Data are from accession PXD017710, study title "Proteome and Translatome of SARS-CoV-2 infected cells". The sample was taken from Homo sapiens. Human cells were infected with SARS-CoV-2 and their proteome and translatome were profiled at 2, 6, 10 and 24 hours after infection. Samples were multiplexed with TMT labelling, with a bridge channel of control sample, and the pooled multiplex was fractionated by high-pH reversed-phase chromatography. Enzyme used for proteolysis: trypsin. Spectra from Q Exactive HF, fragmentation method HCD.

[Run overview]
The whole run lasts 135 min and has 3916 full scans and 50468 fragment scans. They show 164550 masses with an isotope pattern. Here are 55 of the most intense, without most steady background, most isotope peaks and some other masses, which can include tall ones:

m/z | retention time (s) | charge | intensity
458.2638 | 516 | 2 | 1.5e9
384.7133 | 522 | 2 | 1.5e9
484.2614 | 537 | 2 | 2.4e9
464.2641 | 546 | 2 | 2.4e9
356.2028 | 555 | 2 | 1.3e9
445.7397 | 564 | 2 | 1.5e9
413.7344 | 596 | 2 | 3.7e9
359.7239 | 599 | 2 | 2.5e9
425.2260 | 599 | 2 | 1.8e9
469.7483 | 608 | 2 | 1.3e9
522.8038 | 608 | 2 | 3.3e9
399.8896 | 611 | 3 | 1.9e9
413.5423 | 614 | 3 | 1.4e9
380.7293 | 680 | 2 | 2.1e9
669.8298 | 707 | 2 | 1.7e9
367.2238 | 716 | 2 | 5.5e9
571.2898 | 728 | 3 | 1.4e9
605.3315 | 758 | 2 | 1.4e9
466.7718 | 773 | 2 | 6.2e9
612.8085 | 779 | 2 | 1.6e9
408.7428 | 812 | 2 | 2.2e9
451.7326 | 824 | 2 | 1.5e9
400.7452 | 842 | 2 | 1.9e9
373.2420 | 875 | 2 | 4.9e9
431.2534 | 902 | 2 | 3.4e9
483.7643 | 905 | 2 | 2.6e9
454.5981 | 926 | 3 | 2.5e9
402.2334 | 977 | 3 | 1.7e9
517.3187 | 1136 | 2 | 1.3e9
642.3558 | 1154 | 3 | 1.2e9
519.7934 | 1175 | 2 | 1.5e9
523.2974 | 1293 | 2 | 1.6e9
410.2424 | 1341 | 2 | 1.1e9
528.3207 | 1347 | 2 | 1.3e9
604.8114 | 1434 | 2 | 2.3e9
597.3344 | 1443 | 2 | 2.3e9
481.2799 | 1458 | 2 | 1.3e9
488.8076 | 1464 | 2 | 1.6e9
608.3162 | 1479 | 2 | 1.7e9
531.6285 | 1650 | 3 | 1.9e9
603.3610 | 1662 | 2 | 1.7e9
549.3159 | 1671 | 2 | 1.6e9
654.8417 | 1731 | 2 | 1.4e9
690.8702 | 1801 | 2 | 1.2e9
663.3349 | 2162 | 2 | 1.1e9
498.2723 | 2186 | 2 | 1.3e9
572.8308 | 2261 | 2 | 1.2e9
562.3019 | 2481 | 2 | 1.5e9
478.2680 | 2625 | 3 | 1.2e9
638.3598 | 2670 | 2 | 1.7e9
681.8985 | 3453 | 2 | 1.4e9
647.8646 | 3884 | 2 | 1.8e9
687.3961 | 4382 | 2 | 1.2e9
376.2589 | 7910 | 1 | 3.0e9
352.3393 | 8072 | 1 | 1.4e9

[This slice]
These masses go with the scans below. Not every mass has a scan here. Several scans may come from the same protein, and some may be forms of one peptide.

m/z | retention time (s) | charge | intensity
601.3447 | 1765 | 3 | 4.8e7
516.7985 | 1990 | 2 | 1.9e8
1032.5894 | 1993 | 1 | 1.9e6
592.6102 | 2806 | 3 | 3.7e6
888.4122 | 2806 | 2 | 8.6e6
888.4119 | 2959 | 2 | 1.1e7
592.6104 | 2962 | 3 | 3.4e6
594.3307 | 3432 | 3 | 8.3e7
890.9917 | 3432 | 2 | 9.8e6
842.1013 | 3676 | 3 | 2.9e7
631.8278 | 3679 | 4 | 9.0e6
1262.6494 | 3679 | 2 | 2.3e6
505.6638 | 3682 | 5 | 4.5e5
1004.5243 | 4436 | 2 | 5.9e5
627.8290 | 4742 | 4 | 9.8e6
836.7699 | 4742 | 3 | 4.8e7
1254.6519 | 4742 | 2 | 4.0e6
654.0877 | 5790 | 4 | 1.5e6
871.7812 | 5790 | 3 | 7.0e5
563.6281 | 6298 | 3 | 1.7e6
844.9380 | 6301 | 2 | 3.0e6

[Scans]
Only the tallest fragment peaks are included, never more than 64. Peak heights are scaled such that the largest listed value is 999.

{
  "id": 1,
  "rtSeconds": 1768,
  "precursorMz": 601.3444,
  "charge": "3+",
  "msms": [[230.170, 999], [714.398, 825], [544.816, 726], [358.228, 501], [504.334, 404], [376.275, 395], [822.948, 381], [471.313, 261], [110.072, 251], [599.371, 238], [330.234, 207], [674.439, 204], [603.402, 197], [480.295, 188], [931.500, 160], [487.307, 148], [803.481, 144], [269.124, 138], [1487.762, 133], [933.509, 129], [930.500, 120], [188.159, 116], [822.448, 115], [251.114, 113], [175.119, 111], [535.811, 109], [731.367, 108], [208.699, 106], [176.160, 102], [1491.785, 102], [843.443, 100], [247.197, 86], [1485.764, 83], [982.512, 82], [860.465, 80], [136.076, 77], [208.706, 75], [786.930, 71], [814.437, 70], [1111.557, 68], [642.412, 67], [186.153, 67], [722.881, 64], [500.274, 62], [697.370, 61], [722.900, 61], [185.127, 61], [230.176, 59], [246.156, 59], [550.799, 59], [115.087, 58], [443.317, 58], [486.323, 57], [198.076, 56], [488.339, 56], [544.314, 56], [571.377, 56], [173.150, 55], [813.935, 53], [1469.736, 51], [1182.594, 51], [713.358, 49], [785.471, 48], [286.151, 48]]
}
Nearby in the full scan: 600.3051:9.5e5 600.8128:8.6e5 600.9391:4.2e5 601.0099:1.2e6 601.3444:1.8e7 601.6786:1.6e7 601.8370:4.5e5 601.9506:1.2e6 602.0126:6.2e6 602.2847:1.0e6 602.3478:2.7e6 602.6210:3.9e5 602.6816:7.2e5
Likeliest peptide: (tmt)-QLQDEREAVQK(tmt)
ID confidence: almost certain, 99%
From: a variant or close relative of Spectrin beta chain, non-erythrocytic 1 (SPTBN1, Q01082)
Matched peaks: 230.170 (intact tag), 714.398 (b4), 544.816 (y7 2+), 358.228 (b1), 504.334 (y2), 376.275 (y1), 471.313 (b2), 599.371 (b3), 330.234 (a1), 674.439 (y4), 603.402 (y3), 480.295 (y6 2+), 487.307 (y2-NH3), 803.481 (y5), 535.811 (y7-H2O 2+), 843.443 (b5), 982.512 (b6-NH3), 1111.557 (b7-NH3), 500.274 (b6 2+), 697.370 (b4-NH3), 722.900 (y10 2+), 443.317 (a2), 486.323 (y2-H2O), 571.377 (a3), 1182.594 (b8-NH3), 785.471 (y5-H2O), 286.151 (internal ER)

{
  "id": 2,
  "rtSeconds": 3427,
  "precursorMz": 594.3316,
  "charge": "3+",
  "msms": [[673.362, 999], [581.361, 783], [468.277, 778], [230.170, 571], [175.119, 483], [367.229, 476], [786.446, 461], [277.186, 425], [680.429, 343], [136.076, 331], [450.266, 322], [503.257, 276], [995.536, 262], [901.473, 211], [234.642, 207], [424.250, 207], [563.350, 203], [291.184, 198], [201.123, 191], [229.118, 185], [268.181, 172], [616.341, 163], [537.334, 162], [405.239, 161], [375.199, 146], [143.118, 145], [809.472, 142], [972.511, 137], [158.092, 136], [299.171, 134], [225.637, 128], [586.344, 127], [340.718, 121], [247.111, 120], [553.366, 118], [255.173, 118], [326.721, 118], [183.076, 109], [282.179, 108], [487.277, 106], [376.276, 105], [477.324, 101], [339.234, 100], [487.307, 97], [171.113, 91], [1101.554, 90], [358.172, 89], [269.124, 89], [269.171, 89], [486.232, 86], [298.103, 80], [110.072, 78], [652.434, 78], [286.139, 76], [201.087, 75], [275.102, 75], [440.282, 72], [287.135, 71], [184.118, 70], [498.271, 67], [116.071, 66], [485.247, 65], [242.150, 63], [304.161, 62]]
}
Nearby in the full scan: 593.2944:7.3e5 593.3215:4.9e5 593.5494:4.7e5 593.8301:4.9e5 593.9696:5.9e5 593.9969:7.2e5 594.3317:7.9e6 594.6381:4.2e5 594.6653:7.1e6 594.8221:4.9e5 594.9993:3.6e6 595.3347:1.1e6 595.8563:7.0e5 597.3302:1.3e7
Likeliest peptide: (tmt)-HTLVEADIGIQAER
ID confidence: almost certain, 99%
From: Spectrin beta chain, non-erythrocytic 1 (SPTBN1, Q01082)
Matched peaks: 673.362 (y6), 581.361 (b3), 468.277 (b2), 230.170 (intact tag), 175.119 (y1), 367.229 (b1), 786.446 (y7), 680.429 (b4), 450.266 (b2-H2O), 503.257 (y4), 995.536 (b7), 901.473 (y8), 234.642 (b2 2+), 563.350 (b3-H2O), 291.184 (b3 2+), 201.123 (internal VE-CO), 229.118 (internal VE), 616.341 (y5), 405.239 (b5 2+), 375.199 (y3), 143.118 (internal IG-CO), 809.472 (b5), 972.511 (y9), 158.092 (y1-NH3), 299.171 (internal GIQ), 225.637 (b2-H2O 2+), 340.718 (b4 2+), 553.366 (a3), 183.076 (internal EA-H2O), 282.179 (b3-H2O 2+), 339.234 (a1), 171.113 (internal IG), 1101.554 (y10), 358.172 (y3-NH3), 486.232 (y4-NH3), 110.072 (imm(H)), 652.434 (a4), 286.139 (internal DIG), 201.087 (internal EA), 440.282 (a2), 287.135 (y2-NH3), 184.118 (b1 2+), 498.271 (b7 2+), 485.247 (y4-H2O), 242.150 (internal IQ), 304.161 (y2)

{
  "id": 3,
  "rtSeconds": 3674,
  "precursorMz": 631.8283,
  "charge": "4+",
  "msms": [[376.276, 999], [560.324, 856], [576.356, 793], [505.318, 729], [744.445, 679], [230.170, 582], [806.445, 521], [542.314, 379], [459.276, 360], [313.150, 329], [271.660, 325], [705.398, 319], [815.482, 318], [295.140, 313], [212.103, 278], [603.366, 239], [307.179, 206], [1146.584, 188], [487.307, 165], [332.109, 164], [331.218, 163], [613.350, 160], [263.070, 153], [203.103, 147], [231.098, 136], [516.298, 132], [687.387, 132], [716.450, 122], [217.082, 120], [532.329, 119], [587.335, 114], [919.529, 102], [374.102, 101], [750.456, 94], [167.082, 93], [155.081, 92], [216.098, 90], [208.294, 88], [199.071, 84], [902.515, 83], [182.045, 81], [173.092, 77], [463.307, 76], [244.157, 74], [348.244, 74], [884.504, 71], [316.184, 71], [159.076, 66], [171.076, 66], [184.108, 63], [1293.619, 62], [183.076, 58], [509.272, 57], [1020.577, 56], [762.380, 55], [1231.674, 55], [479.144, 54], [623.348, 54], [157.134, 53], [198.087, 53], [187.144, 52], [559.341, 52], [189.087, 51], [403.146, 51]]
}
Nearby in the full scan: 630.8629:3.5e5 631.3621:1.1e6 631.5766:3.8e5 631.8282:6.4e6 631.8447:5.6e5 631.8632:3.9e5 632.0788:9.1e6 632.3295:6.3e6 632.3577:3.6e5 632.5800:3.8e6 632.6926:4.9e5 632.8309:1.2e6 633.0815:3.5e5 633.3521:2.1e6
Likeliest peptide: (tmt)-TQTAIASEDM(ox)PNTLTEAEK(tmt)
ID confidence: almost certain, 99%
From: Spectrin beta chain, non-erythrocytic 1 (SPTBN1, Q01082)
Matched peaks: 376.276 (y1), 560.324 (b3), 576.356 (y3), 505.318 (y2), 744.445 (b5), 230.170 (intact tag), 806.445 (y5), 542.314 (b3-H2O), 459.276 (b2), 313.150 (internal PNT), 705.398 (y4), 815.482 (b6), 295.140 (internal PNT-H2O), 212.103 (internal PN), 1146.584 (b9), 487.307 (y2-H2O), 332.109 (internal SED), 331.218 (b1), 613.350 (b4-H2O), 263.070 (internal DM(ox)), 203.103 (internal TE-CO), 231.098 (internal TE), 687.387 (y4-H2O), 716.450 (a5), 217.082 (internal SE), 532.329 (a3), 919.529 (y6), 155.081 (internal TA-H2O), 216.098 (internal NT), 199.071 (internal SE-H2O), 902.515 (b7), 173.092 (internal TA), 244.157 (y2-H2O 2+), 884.504 (b7-H2O), 316.184 (internal TLT), 159.076 (internal AS), 184.108 (internal PN-CO), 1293.619 (b10), 1020.577 (y7), 1231.674 (y9), 479.144 (internal SEDM(ox)), 198.087 (internal NT-H2O), 189.087 (internal SE-CO), 403.146 (internal ASED)

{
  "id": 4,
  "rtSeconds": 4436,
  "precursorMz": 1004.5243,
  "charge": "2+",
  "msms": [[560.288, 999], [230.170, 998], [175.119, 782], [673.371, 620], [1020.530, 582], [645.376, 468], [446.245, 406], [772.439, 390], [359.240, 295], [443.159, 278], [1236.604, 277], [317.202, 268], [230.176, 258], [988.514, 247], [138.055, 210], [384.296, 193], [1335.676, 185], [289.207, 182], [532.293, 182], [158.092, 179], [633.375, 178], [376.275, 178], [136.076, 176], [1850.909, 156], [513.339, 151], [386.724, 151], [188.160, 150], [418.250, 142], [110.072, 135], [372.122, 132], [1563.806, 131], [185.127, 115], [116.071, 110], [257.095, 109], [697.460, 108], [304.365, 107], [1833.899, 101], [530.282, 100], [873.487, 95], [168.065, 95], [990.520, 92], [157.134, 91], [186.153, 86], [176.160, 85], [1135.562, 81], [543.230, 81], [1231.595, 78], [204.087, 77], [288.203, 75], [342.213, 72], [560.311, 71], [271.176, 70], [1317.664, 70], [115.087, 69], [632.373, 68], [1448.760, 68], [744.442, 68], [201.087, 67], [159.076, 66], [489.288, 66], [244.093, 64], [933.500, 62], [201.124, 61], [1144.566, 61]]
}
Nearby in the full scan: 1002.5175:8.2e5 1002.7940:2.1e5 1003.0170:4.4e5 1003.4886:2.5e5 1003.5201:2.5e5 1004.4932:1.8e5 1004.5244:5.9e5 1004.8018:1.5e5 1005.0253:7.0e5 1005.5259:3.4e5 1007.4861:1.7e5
Likeliest peptide: (tmt)-SQ(deam)NIVTDSSSLSAEAIR
ID confidence: highly likely, 90%
Other possibilities: (tmt)-SQN(deam)IVTDSSSLSAEAIR (less likely, 10%)
Positional isomers that this scan does not fully resolve.
From: Spectrin beta chain, non-erythrocytic 1 (SPTBN1, Q01082)
Matched peaks under the best match: 560.288 (b3), 230.170 (intact tag), 175.119 (y1), 673.371 (b4), 1020.530 (y10), 645.376 (a4), 446.245 (b2), 772.439 (b5), 359.240 (y3), 1236.604 (y12), 317.202 (b1), 988.514 (b7), 1335.676 (y13), 289.207 (a1), 532.293 (a3), 158.092 (y1-NH3), 418.250 (a2), 185.127 (internal AI), 873.487 (b6), 157.134 (internal AI-CO), 1135.562 (y11), 1231.595 (b10-H2O), 288.203 (y2), 342.213 (y3-NH3), 271.176 (y2-NH3), 1317.664 (y13-H2O), 1448.760 (y14), 744.442 (a5), 201.087 (internal AE), 159.076 (internal SA), 244.093 (internal Q(deam)N), 933.500 (y9), 201.124 (internal VT), 1144.566 (b9-H2O)

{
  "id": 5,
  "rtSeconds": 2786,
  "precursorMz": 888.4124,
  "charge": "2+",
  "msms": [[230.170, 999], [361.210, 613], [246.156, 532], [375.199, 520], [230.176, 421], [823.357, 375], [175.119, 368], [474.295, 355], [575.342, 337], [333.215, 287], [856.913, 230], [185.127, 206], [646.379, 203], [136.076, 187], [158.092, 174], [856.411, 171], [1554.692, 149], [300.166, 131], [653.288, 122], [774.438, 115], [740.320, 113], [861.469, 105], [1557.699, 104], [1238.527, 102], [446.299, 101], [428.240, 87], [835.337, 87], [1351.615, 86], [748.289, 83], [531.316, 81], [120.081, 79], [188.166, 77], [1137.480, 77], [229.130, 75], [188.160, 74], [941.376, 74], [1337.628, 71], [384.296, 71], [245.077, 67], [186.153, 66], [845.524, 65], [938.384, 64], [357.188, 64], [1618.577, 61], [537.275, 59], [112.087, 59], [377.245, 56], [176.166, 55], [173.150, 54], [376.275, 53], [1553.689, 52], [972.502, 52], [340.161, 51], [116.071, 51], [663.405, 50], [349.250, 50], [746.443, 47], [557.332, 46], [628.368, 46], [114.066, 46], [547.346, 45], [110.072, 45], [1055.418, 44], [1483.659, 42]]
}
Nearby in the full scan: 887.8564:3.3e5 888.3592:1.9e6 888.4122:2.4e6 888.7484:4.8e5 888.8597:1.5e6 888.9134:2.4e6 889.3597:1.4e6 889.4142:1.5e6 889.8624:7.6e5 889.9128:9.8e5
Likeliest peptide: (tmt)-MLTAQDM(ox)SYDEAR
ID confidence: almost certain, 99%
From: Spectrin beta chain, non-erythrocytic 1 (SPTBN1, Q01082)
Matched peaks: 230.170 (intact tag), 361.210 (b1), 246.156 (y2), 375.199 (y3), 823.357 (y7-CH4SO), 175.119 (y1), 474.295 (b2), 575.342 (b3), 333.215 (a1), 856.913 (p-CH4SO 2+ 13C), 646.379 (b4), 136.076 (imm(Y)), 158.092 (y1-NH3), 856.411 (p-CH4SO 2+), 653.288 (y5), 774.438 (b5), 740.320 (y6), 1238.527 (y11-CH4SO), 446.299 (a2), 1351.615 (y12-CH4SO), 1137.480 (y10-CH4SO), 229.130 (y2-NH3), 1337.628 (b10-CH4SO), 245.077 (internal DE), 938.384 (y8-CH4SO), 357.188 (y3-H2O), 112.087 (imm(R-NH3)), 972.502 (b7-CH4SO), 746.443 (a5), 557.332 (b3-H2O), 628.368 (b4-H2O), 547.346 (a3)

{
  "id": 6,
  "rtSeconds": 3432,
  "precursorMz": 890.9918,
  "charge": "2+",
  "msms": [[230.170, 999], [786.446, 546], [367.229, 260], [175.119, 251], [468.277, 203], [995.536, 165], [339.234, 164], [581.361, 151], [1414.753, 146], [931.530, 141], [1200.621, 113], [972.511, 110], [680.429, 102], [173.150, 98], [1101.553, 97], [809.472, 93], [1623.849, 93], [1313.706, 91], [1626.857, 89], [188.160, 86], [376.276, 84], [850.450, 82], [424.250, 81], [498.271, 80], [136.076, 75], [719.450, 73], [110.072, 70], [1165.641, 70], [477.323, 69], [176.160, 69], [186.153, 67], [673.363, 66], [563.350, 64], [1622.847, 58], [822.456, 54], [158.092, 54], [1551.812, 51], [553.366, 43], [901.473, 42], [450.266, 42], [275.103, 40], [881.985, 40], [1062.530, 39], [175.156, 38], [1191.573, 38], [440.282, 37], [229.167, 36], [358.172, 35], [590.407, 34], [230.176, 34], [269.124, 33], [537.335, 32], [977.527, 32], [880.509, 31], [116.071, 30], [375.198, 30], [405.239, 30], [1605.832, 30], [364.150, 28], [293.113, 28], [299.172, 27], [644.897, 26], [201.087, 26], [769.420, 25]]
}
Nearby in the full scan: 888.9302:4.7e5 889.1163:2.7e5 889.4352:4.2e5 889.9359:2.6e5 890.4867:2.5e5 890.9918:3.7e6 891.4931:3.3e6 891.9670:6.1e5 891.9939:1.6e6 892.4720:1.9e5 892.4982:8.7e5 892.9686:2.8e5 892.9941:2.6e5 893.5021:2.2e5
Same neutral mass as scan 2, in a different charge state and at about the same time. The peaks in common include that scan's b7 2+, y1, y3, y6, y7, y8, y9 and y10.
Likeliest peptide: (tmt)-HTLVEADIGIQAER
ID confidence: almost certain, 99%
From: Spectrin beta chain, non-erythrocytic 1 (SPTBN1, Q01082)
Matched peaks: 230.170 (intact tag), 786.446 (y7), 367.229 (b1), 175.119 (y1), 468.277 (b2), 995.536 (b7), 339.234 (a1), 581.361 (b3), 1414.753 (y13), 1200.621 (y11), 972.511 (y9), 680.429 (b4), 1101.553 (y10), 809.472 (b5), 1313.706 (y12), 498.271 (b7 2+), 110.072 (imm(H)), 1165.641 (b9), 673.363 (y6), 563.350 (b3-H2O), 158.092 (y1-NH3), 553.366 (a3), 901.473 (y8), 450.266 (b2-H2O), 881.985 (p-H2O 2+), 440.282 (a2), 358.172 (y3-NH3), 977.527 (b7-H2O), 880.509 (b6), 375.198 (y3), 299.172 (internal GIQ), 201.087 (internal EA), 769.420 (y7-NH3)

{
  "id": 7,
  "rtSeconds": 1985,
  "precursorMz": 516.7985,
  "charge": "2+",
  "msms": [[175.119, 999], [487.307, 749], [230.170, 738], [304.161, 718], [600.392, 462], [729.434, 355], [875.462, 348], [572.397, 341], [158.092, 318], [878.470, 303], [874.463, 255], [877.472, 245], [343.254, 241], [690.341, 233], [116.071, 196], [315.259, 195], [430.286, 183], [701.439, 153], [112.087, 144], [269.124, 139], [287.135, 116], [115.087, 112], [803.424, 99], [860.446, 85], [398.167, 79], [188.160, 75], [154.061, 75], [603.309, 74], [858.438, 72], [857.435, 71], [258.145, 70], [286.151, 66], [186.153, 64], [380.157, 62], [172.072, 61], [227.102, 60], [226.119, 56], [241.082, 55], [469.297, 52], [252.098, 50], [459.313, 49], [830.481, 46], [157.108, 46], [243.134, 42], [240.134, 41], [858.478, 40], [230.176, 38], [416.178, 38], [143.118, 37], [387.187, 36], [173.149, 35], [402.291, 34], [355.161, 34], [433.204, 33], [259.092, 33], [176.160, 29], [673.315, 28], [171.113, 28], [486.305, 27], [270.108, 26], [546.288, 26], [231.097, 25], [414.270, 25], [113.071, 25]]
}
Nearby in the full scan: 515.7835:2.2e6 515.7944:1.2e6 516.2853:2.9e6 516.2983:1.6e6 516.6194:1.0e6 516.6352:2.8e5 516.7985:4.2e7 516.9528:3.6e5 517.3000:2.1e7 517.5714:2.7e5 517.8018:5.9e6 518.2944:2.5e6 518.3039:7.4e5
Likeliest peptide: (tmt)-LSGIEER
ID confidence: almost certain, 99%
From: Spectrin beta chain, non-erythrocytic 1 (SPTBN1, Q01082)
Matched peaks: 175.119 (y1), 487.307 (b3), 230.170 (intact tag), 304.161 (y2), 600.392 (b4), 729.434 (b5), 572.397 (a4), 158.092 (y1-NH3), 343.254 (b1), 690.341 (y6), 315.259 (a1), 430.286 (b2), 701.439 (a5), 112.087 (imm(R-NH3)), 287.135 (y2-NH3), 603.309 (y5), 258.145 (internal SGI), 286.151 (y2-H2O), 241.082 (internal EE-H2O), 469.297 (b3-H2O), 459.313 (a3), 830.481 (a6), 157.108 (y1-H2O), 243.134 (internal IE), 240.134 (internal SGI-H2O), 858.478 (b6), 416.178 (y3-NH3), 143.118 (internal GI-CO), 387.187 (internal SGIE), 402.291 (a2), 433.204 (y3), 259.092 (internal EE), 673.315 (y6-NH3), 171.113 (internal GI), 546.288 (y4), 231.097 (internal EE-CO)

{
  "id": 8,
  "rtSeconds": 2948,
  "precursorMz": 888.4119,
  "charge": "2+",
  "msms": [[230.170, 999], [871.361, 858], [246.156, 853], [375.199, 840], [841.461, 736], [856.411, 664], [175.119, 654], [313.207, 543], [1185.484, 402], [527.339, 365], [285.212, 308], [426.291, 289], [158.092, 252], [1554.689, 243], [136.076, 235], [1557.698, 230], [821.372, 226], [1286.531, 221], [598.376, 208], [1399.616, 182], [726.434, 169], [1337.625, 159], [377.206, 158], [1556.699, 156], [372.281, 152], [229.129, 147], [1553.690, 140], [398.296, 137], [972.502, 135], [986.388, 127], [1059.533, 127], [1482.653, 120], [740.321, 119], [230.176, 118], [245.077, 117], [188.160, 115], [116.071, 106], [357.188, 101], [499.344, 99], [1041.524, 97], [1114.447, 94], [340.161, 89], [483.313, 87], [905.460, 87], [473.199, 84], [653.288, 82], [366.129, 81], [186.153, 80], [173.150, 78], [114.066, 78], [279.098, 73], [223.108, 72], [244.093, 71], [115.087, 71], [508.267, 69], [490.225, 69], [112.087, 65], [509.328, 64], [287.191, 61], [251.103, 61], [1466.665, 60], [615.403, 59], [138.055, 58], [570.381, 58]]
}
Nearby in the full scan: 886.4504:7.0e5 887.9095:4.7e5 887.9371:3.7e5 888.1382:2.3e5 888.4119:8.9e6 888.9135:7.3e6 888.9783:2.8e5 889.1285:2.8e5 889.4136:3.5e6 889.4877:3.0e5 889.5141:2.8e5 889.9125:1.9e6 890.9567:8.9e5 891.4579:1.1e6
The same precursor as scan 5, but 3 min later. A modification may sit on another residue here, which would move the fragments between the two sites. Shared peaks include scan 5's y1, y2, y3, y5 and y6.
Likeliest peptide: (tmt)-M(ox)LTAQDMSYDEAR
ID confidence: almost certain, 99%
From: Spectrin beta chain, non-erythrocytic 1 (SPTBN1, Q01082)
Matched peaks: 230.170 (intact tag), 871.361 (y7), 246.156 (y2), 375.199 (y3), 841.461 (b6-CH4SO), 856.411 (p-CH4SO 2+), 175.119 (y1), 1185.484 (y10), 527.339 (b3-CH4SO), 426.291 (b2-CH4SO), 158.092 (y1-NH3), 136.076 (imm(Y)), 1286.531 (y11), 598.376 (b4-CH4SO), 1399.616 (y12), 726.434 (b5-CH4SO), 1337.625 (b10-CH4SO), 377.206 (b1), 229.129 (y2-NH3), 972.502 (b7-CH4SO), 986.388 (y8), 1059.533 (b8-CH4SO), 740.321 (y6), 245.077 (internal DE), 357.188 (y3-H2O), 1114.447 (y9), 905.460 (b6), 473.199 (y4-NH3), 653.288 (y5), 366.129 (internal SYD), 279.098 (internal YD), 223.108 (internal SY-CO), 244.093 (internal QD), 490.225 (y4), 112.087 (imm(R-NH3)), 251.103 (internal SY), 1466.665 (b11-CH4SO)

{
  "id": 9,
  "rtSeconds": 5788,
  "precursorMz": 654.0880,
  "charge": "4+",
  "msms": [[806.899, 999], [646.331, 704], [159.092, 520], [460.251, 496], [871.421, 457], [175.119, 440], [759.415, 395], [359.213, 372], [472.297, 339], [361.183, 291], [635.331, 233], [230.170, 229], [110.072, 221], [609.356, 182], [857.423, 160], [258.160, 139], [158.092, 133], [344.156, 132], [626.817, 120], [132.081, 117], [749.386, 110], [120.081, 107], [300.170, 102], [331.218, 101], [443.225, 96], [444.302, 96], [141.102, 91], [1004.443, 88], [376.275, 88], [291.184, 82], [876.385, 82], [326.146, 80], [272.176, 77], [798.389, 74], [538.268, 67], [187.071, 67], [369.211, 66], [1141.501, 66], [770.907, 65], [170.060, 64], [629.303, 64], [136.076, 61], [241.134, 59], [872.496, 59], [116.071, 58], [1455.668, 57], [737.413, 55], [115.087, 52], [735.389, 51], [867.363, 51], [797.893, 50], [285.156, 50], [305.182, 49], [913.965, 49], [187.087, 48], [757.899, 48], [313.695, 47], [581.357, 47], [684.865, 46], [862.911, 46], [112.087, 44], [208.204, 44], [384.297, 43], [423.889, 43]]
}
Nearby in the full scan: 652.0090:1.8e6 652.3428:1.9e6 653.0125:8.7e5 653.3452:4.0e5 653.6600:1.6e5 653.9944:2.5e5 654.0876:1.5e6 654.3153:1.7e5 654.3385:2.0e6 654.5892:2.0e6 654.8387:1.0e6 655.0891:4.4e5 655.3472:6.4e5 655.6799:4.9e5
Likeliest peptide: (tmt)-EIHQFNRDVEDEILWVGER
ID confidence: almost certain, 99%
From: Spectrin beta chain, non-erythrocytic 1 (SPTBN1, Q01082)
Matched peaks: 806.899 (b11 2+), 646.331 (y5), 159.092 (imm(W)), 460.251 (y4), 871.421 (b12 2+), 175.119 (y1), 759.415 (y6), 359.213 (b1), 472.297 (b2), 361.183 (y3), 635.331 (b8 2+), 230.170 (intact tag), 110.072 (imm(H)), 609.356 (b3), 158.092 (y1-NH3), 344.156 (y3-NH3), 626.817 (b8-NH3 2+), 749.386 (b10 2+), 120.081 (imm(F)), 300.170 (internal LW), 331.218 (a1), 443.225 (y4-NH3), 444.302 (a2), 272.176 (internal LW-CO), 798.389 (b11-NH3 2+), 538.268 (b11 3+), 187.071 (internal GE), 369.211 (b4 2+), 629.303 (y5-NH3), 872.496 (y7), 737.413 (b4), 797.893 (b11-H2O 2+), 305.182 (b3 2+), 581.357 (a3), 684.865 (b9 2+), 862.911 (b12-NH3 2+), 112.087 (imm(R-NH3)), 423.889 (b8 3+)

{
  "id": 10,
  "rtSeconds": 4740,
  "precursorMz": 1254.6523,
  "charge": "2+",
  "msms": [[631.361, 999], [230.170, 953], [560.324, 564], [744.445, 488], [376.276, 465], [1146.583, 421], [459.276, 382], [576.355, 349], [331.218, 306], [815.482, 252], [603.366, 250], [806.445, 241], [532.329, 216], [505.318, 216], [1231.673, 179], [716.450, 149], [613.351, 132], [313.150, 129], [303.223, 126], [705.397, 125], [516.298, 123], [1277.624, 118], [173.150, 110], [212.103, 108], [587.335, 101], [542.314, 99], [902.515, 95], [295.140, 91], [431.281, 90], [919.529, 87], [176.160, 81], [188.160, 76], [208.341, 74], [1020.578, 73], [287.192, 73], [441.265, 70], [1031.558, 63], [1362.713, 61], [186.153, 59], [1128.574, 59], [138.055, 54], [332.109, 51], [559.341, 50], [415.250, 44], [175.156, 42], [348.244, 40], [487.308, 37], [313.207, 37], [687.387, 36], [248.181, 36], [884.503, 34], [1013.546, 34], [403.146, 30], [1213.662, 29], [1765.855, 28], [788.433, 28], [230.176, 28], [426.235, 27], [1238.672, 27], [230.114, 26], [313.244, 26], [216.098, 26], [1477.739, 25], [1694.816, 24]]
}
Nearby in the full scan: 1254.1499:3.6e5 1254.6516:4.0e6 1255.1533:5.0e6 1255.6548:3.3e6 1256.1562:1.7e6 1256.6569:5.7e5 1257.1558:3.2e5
Against scan 3, the neutral mass is about 15.99 Da lighter. Shared peaks include scan 3's y1, y2, y3, y4, y5, y6, y7 and y9. Shifted by that mass: that scan's b10 to 1277.624.
Likeliest peptide: (tmt)-TQTAIASEDMPNTLTEAEK(tmt)
ID confidence: almost certain, 99%
From: Spectrin beta chain, non-erythrocytic 1 (SPTBN1, Q01082)
Matched peaks: 631.361 (b4), 230.170 (intact tag), 560.324 (b3), 744.445 (b5), 376.276 (y1), 1146.583 (b9), 459.276 (b2), 576.355 (y3), 331.218 (b1), 815.482 (b6), 603.366 (a4), 806.445 (y5), 532.329 (a3), 505.318 (y2), 1231.673 (y9), 716.450 (a5), 613.351 (b4-H2O), 313.150 (internal PNT), 303.223 (a1), 705.397 (y4), 1277.624 (b10), 212.103 (internal PN), 542.314 (b3-H2O), 902.515 (b7), 295.140 (internal PNT-H2O), 431.281 (a2), 919.529 (y6), 1020.578 (y7), 441.265 (b2-H2O), 1031.558 (b8), 1362.713 (y10), 1128.574 (b9-H2O), 332.109 (internal SED), 487.308 (y2-H2O), 687.387 (y4-H2O), 884.503 (b7-H2O), 1013.546 (b8-H2O), 403.146 (internal ASED), 1213.662 (y9-H2O), 788.433 (y5-H2O), 426.235 (internal PNTL), 230.114 (internal QT), 216.098 (internal NT), 1477.739 (y11)

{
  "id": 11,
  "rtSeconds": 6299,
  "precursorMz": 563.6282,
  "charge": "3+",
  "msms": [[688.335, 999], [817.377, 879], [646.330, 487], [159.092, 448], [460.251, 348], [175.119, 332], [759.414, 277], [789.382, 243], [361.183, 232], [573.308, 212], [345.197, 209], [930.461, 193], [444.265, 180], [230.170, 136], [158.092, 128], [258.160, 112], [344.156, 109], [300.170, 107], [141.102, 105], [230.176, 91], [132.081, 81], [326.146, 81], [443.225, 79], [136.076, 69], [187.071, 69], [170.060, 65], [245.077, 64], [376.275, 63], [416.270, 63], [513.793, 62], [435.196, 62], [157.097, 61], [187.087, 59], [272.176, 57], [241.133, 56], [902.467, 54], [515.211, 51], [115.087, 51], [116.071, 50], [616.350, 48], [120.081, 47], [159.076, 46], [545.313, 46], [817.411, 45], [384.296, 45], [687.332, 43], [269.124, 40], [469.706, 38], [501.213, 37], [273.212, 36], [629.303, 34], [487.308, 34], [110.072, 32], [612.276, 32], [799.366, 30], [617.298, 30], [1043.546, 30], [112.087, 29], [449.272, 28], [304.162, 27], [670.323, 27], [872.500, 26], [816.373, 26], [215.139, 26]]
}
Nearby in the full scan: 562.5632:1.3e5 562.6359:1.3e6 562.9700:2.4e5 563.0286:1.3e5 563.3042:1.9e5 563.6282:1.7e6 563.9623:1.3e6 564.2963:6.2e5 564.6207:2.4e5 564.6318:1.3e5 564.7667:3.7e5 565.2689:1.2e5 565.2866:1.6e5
Relative to scan 9, the neutral mass is about 924.46 Da lighter. Recurring here: that scan's y1, y3, y4, y5, y6 and y7.
Likeliest peptide: (tmt)-DVEDEILWVGER
ID confidence: almost certain, 99%
From: Spectrin beta chain, non-erythrocytic 1 (SPTBN1, Q01082)
Matched peaks: 688.335 (b4), 817.377 (b5), 646.330 (y5), 159.092 (imm(W)), 460.251 (y4), 175.119 (y1), 759.414 (y6), 789.382 (a5), 361.183 (y3), 573.308 (b3), 345.197 (b1), 930.461 (b6), 444.265 (b2), 230.170 (intact tag), 158.092 (y1-NH3), 344.156 (y3-NH3), 300.170 (internal LW), 443.225 (y4-NH3), 187.071 (internal GE), 245.077 (internal ED), 416.270 (a2), 157.097 (internal VG), 272.176 (internal LW-CO), 902.467 (a6), 159.076 (internal GE-CO), 545.313 (a3), 629.303 (y5-NH3), 799.366 (b5-H2O), 1043.546 (b7), 112.087 (imm(R-NH3)), 304.162 (y2), 670.323 (b4-H2O), 872.500 (y7)

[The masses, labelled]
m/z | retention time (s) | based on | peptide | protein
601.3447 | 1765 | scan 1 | (tmt)-QLQDEREAVQK(tmt) | a variant or close relative of SPTBN1
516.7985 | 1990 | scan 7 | (tmt)-LSGIEER | SPTBN1
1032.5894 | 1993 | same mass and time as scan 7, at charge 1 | (tmt)-LSGIEER | SPTBN1
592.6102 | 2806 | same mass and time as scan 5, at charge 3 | (tmt)-MLTAQDM(ox)SYDEAR | SPTBN1
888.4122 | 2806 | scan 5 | (tmt)-MLTAQDM(ox)SYDEAR | SPTBN1
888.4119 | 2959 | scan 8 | (tmt)-M(ox)LTAQDMSYDEAR | SPTBN1
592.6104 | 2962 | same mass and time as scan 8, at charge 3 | (tmt)-M(ox)LTAQDMSYDEAR | SPTBN1
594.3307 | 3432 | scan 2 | (tmt)-HTLVEADIGIQAER | SPTBN1
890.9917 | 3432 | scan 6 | (tmt)-HTLVEADIGIQAER | SPTBN1
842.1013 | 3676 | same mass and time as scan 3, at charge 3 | (tmt)-TQTAIASEDM(ox)PNTLTEAEK(tmt) | SPTBN1
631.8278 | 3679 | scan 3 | (tmt)-TQTAIASEDM(ox)PNTLTEAEK(tmt) | SPTBN1
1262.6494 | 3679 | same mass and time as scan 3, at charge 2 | (tmt)-TQTAIASEDM(ox)PNTLTEAEK(tmt) | SPTBN1
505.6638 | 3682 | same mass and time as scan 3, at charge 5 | (tmt)-TQTAIASEDM(ox)PNTLTEAEK(tmt) | SPTBN1
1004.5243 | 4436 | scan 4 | (tmt)-SQ(deam)NIVTDSSSLSAEAIR (site uncertain) | SPTBN1
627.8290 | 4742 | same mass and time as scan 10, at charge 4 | (tmt)-TQTAIASEDMPNTLTEAEK(tmt) | SPTBN1
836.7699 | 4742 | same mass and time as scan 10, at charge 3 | (tmt)-TQTAIASEDMPNTLTEAEK(tmt) | SPTBN1
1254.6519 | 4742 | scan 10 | (tmt)-TQTAIASEDMPNTLTEAEK(tmt) | SPTBN1
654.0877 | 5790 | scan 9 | (tmt)-EIHQFNRDVEDEILWVGER | SPTBN1
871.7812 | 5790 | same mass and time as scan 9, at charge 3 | (tmt)-EIHQFNRDVEDEILWVGER | SPTBN1
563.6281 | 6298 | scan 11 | (tmt)-DVEDEILWVGER | SPTBN1
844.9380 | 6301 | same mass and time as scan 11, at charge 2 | (tmt)-DVEDEILWVGER | SPTBN1

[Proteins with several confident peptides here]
- Scans 1, 2, 3, 4, 5, 6, 7, 8, 9, 10 and 11: 8 peptides of Spectrin beta chain, non-erythrocytic 1 (SPTBN1, Q01082) or of its close relatives.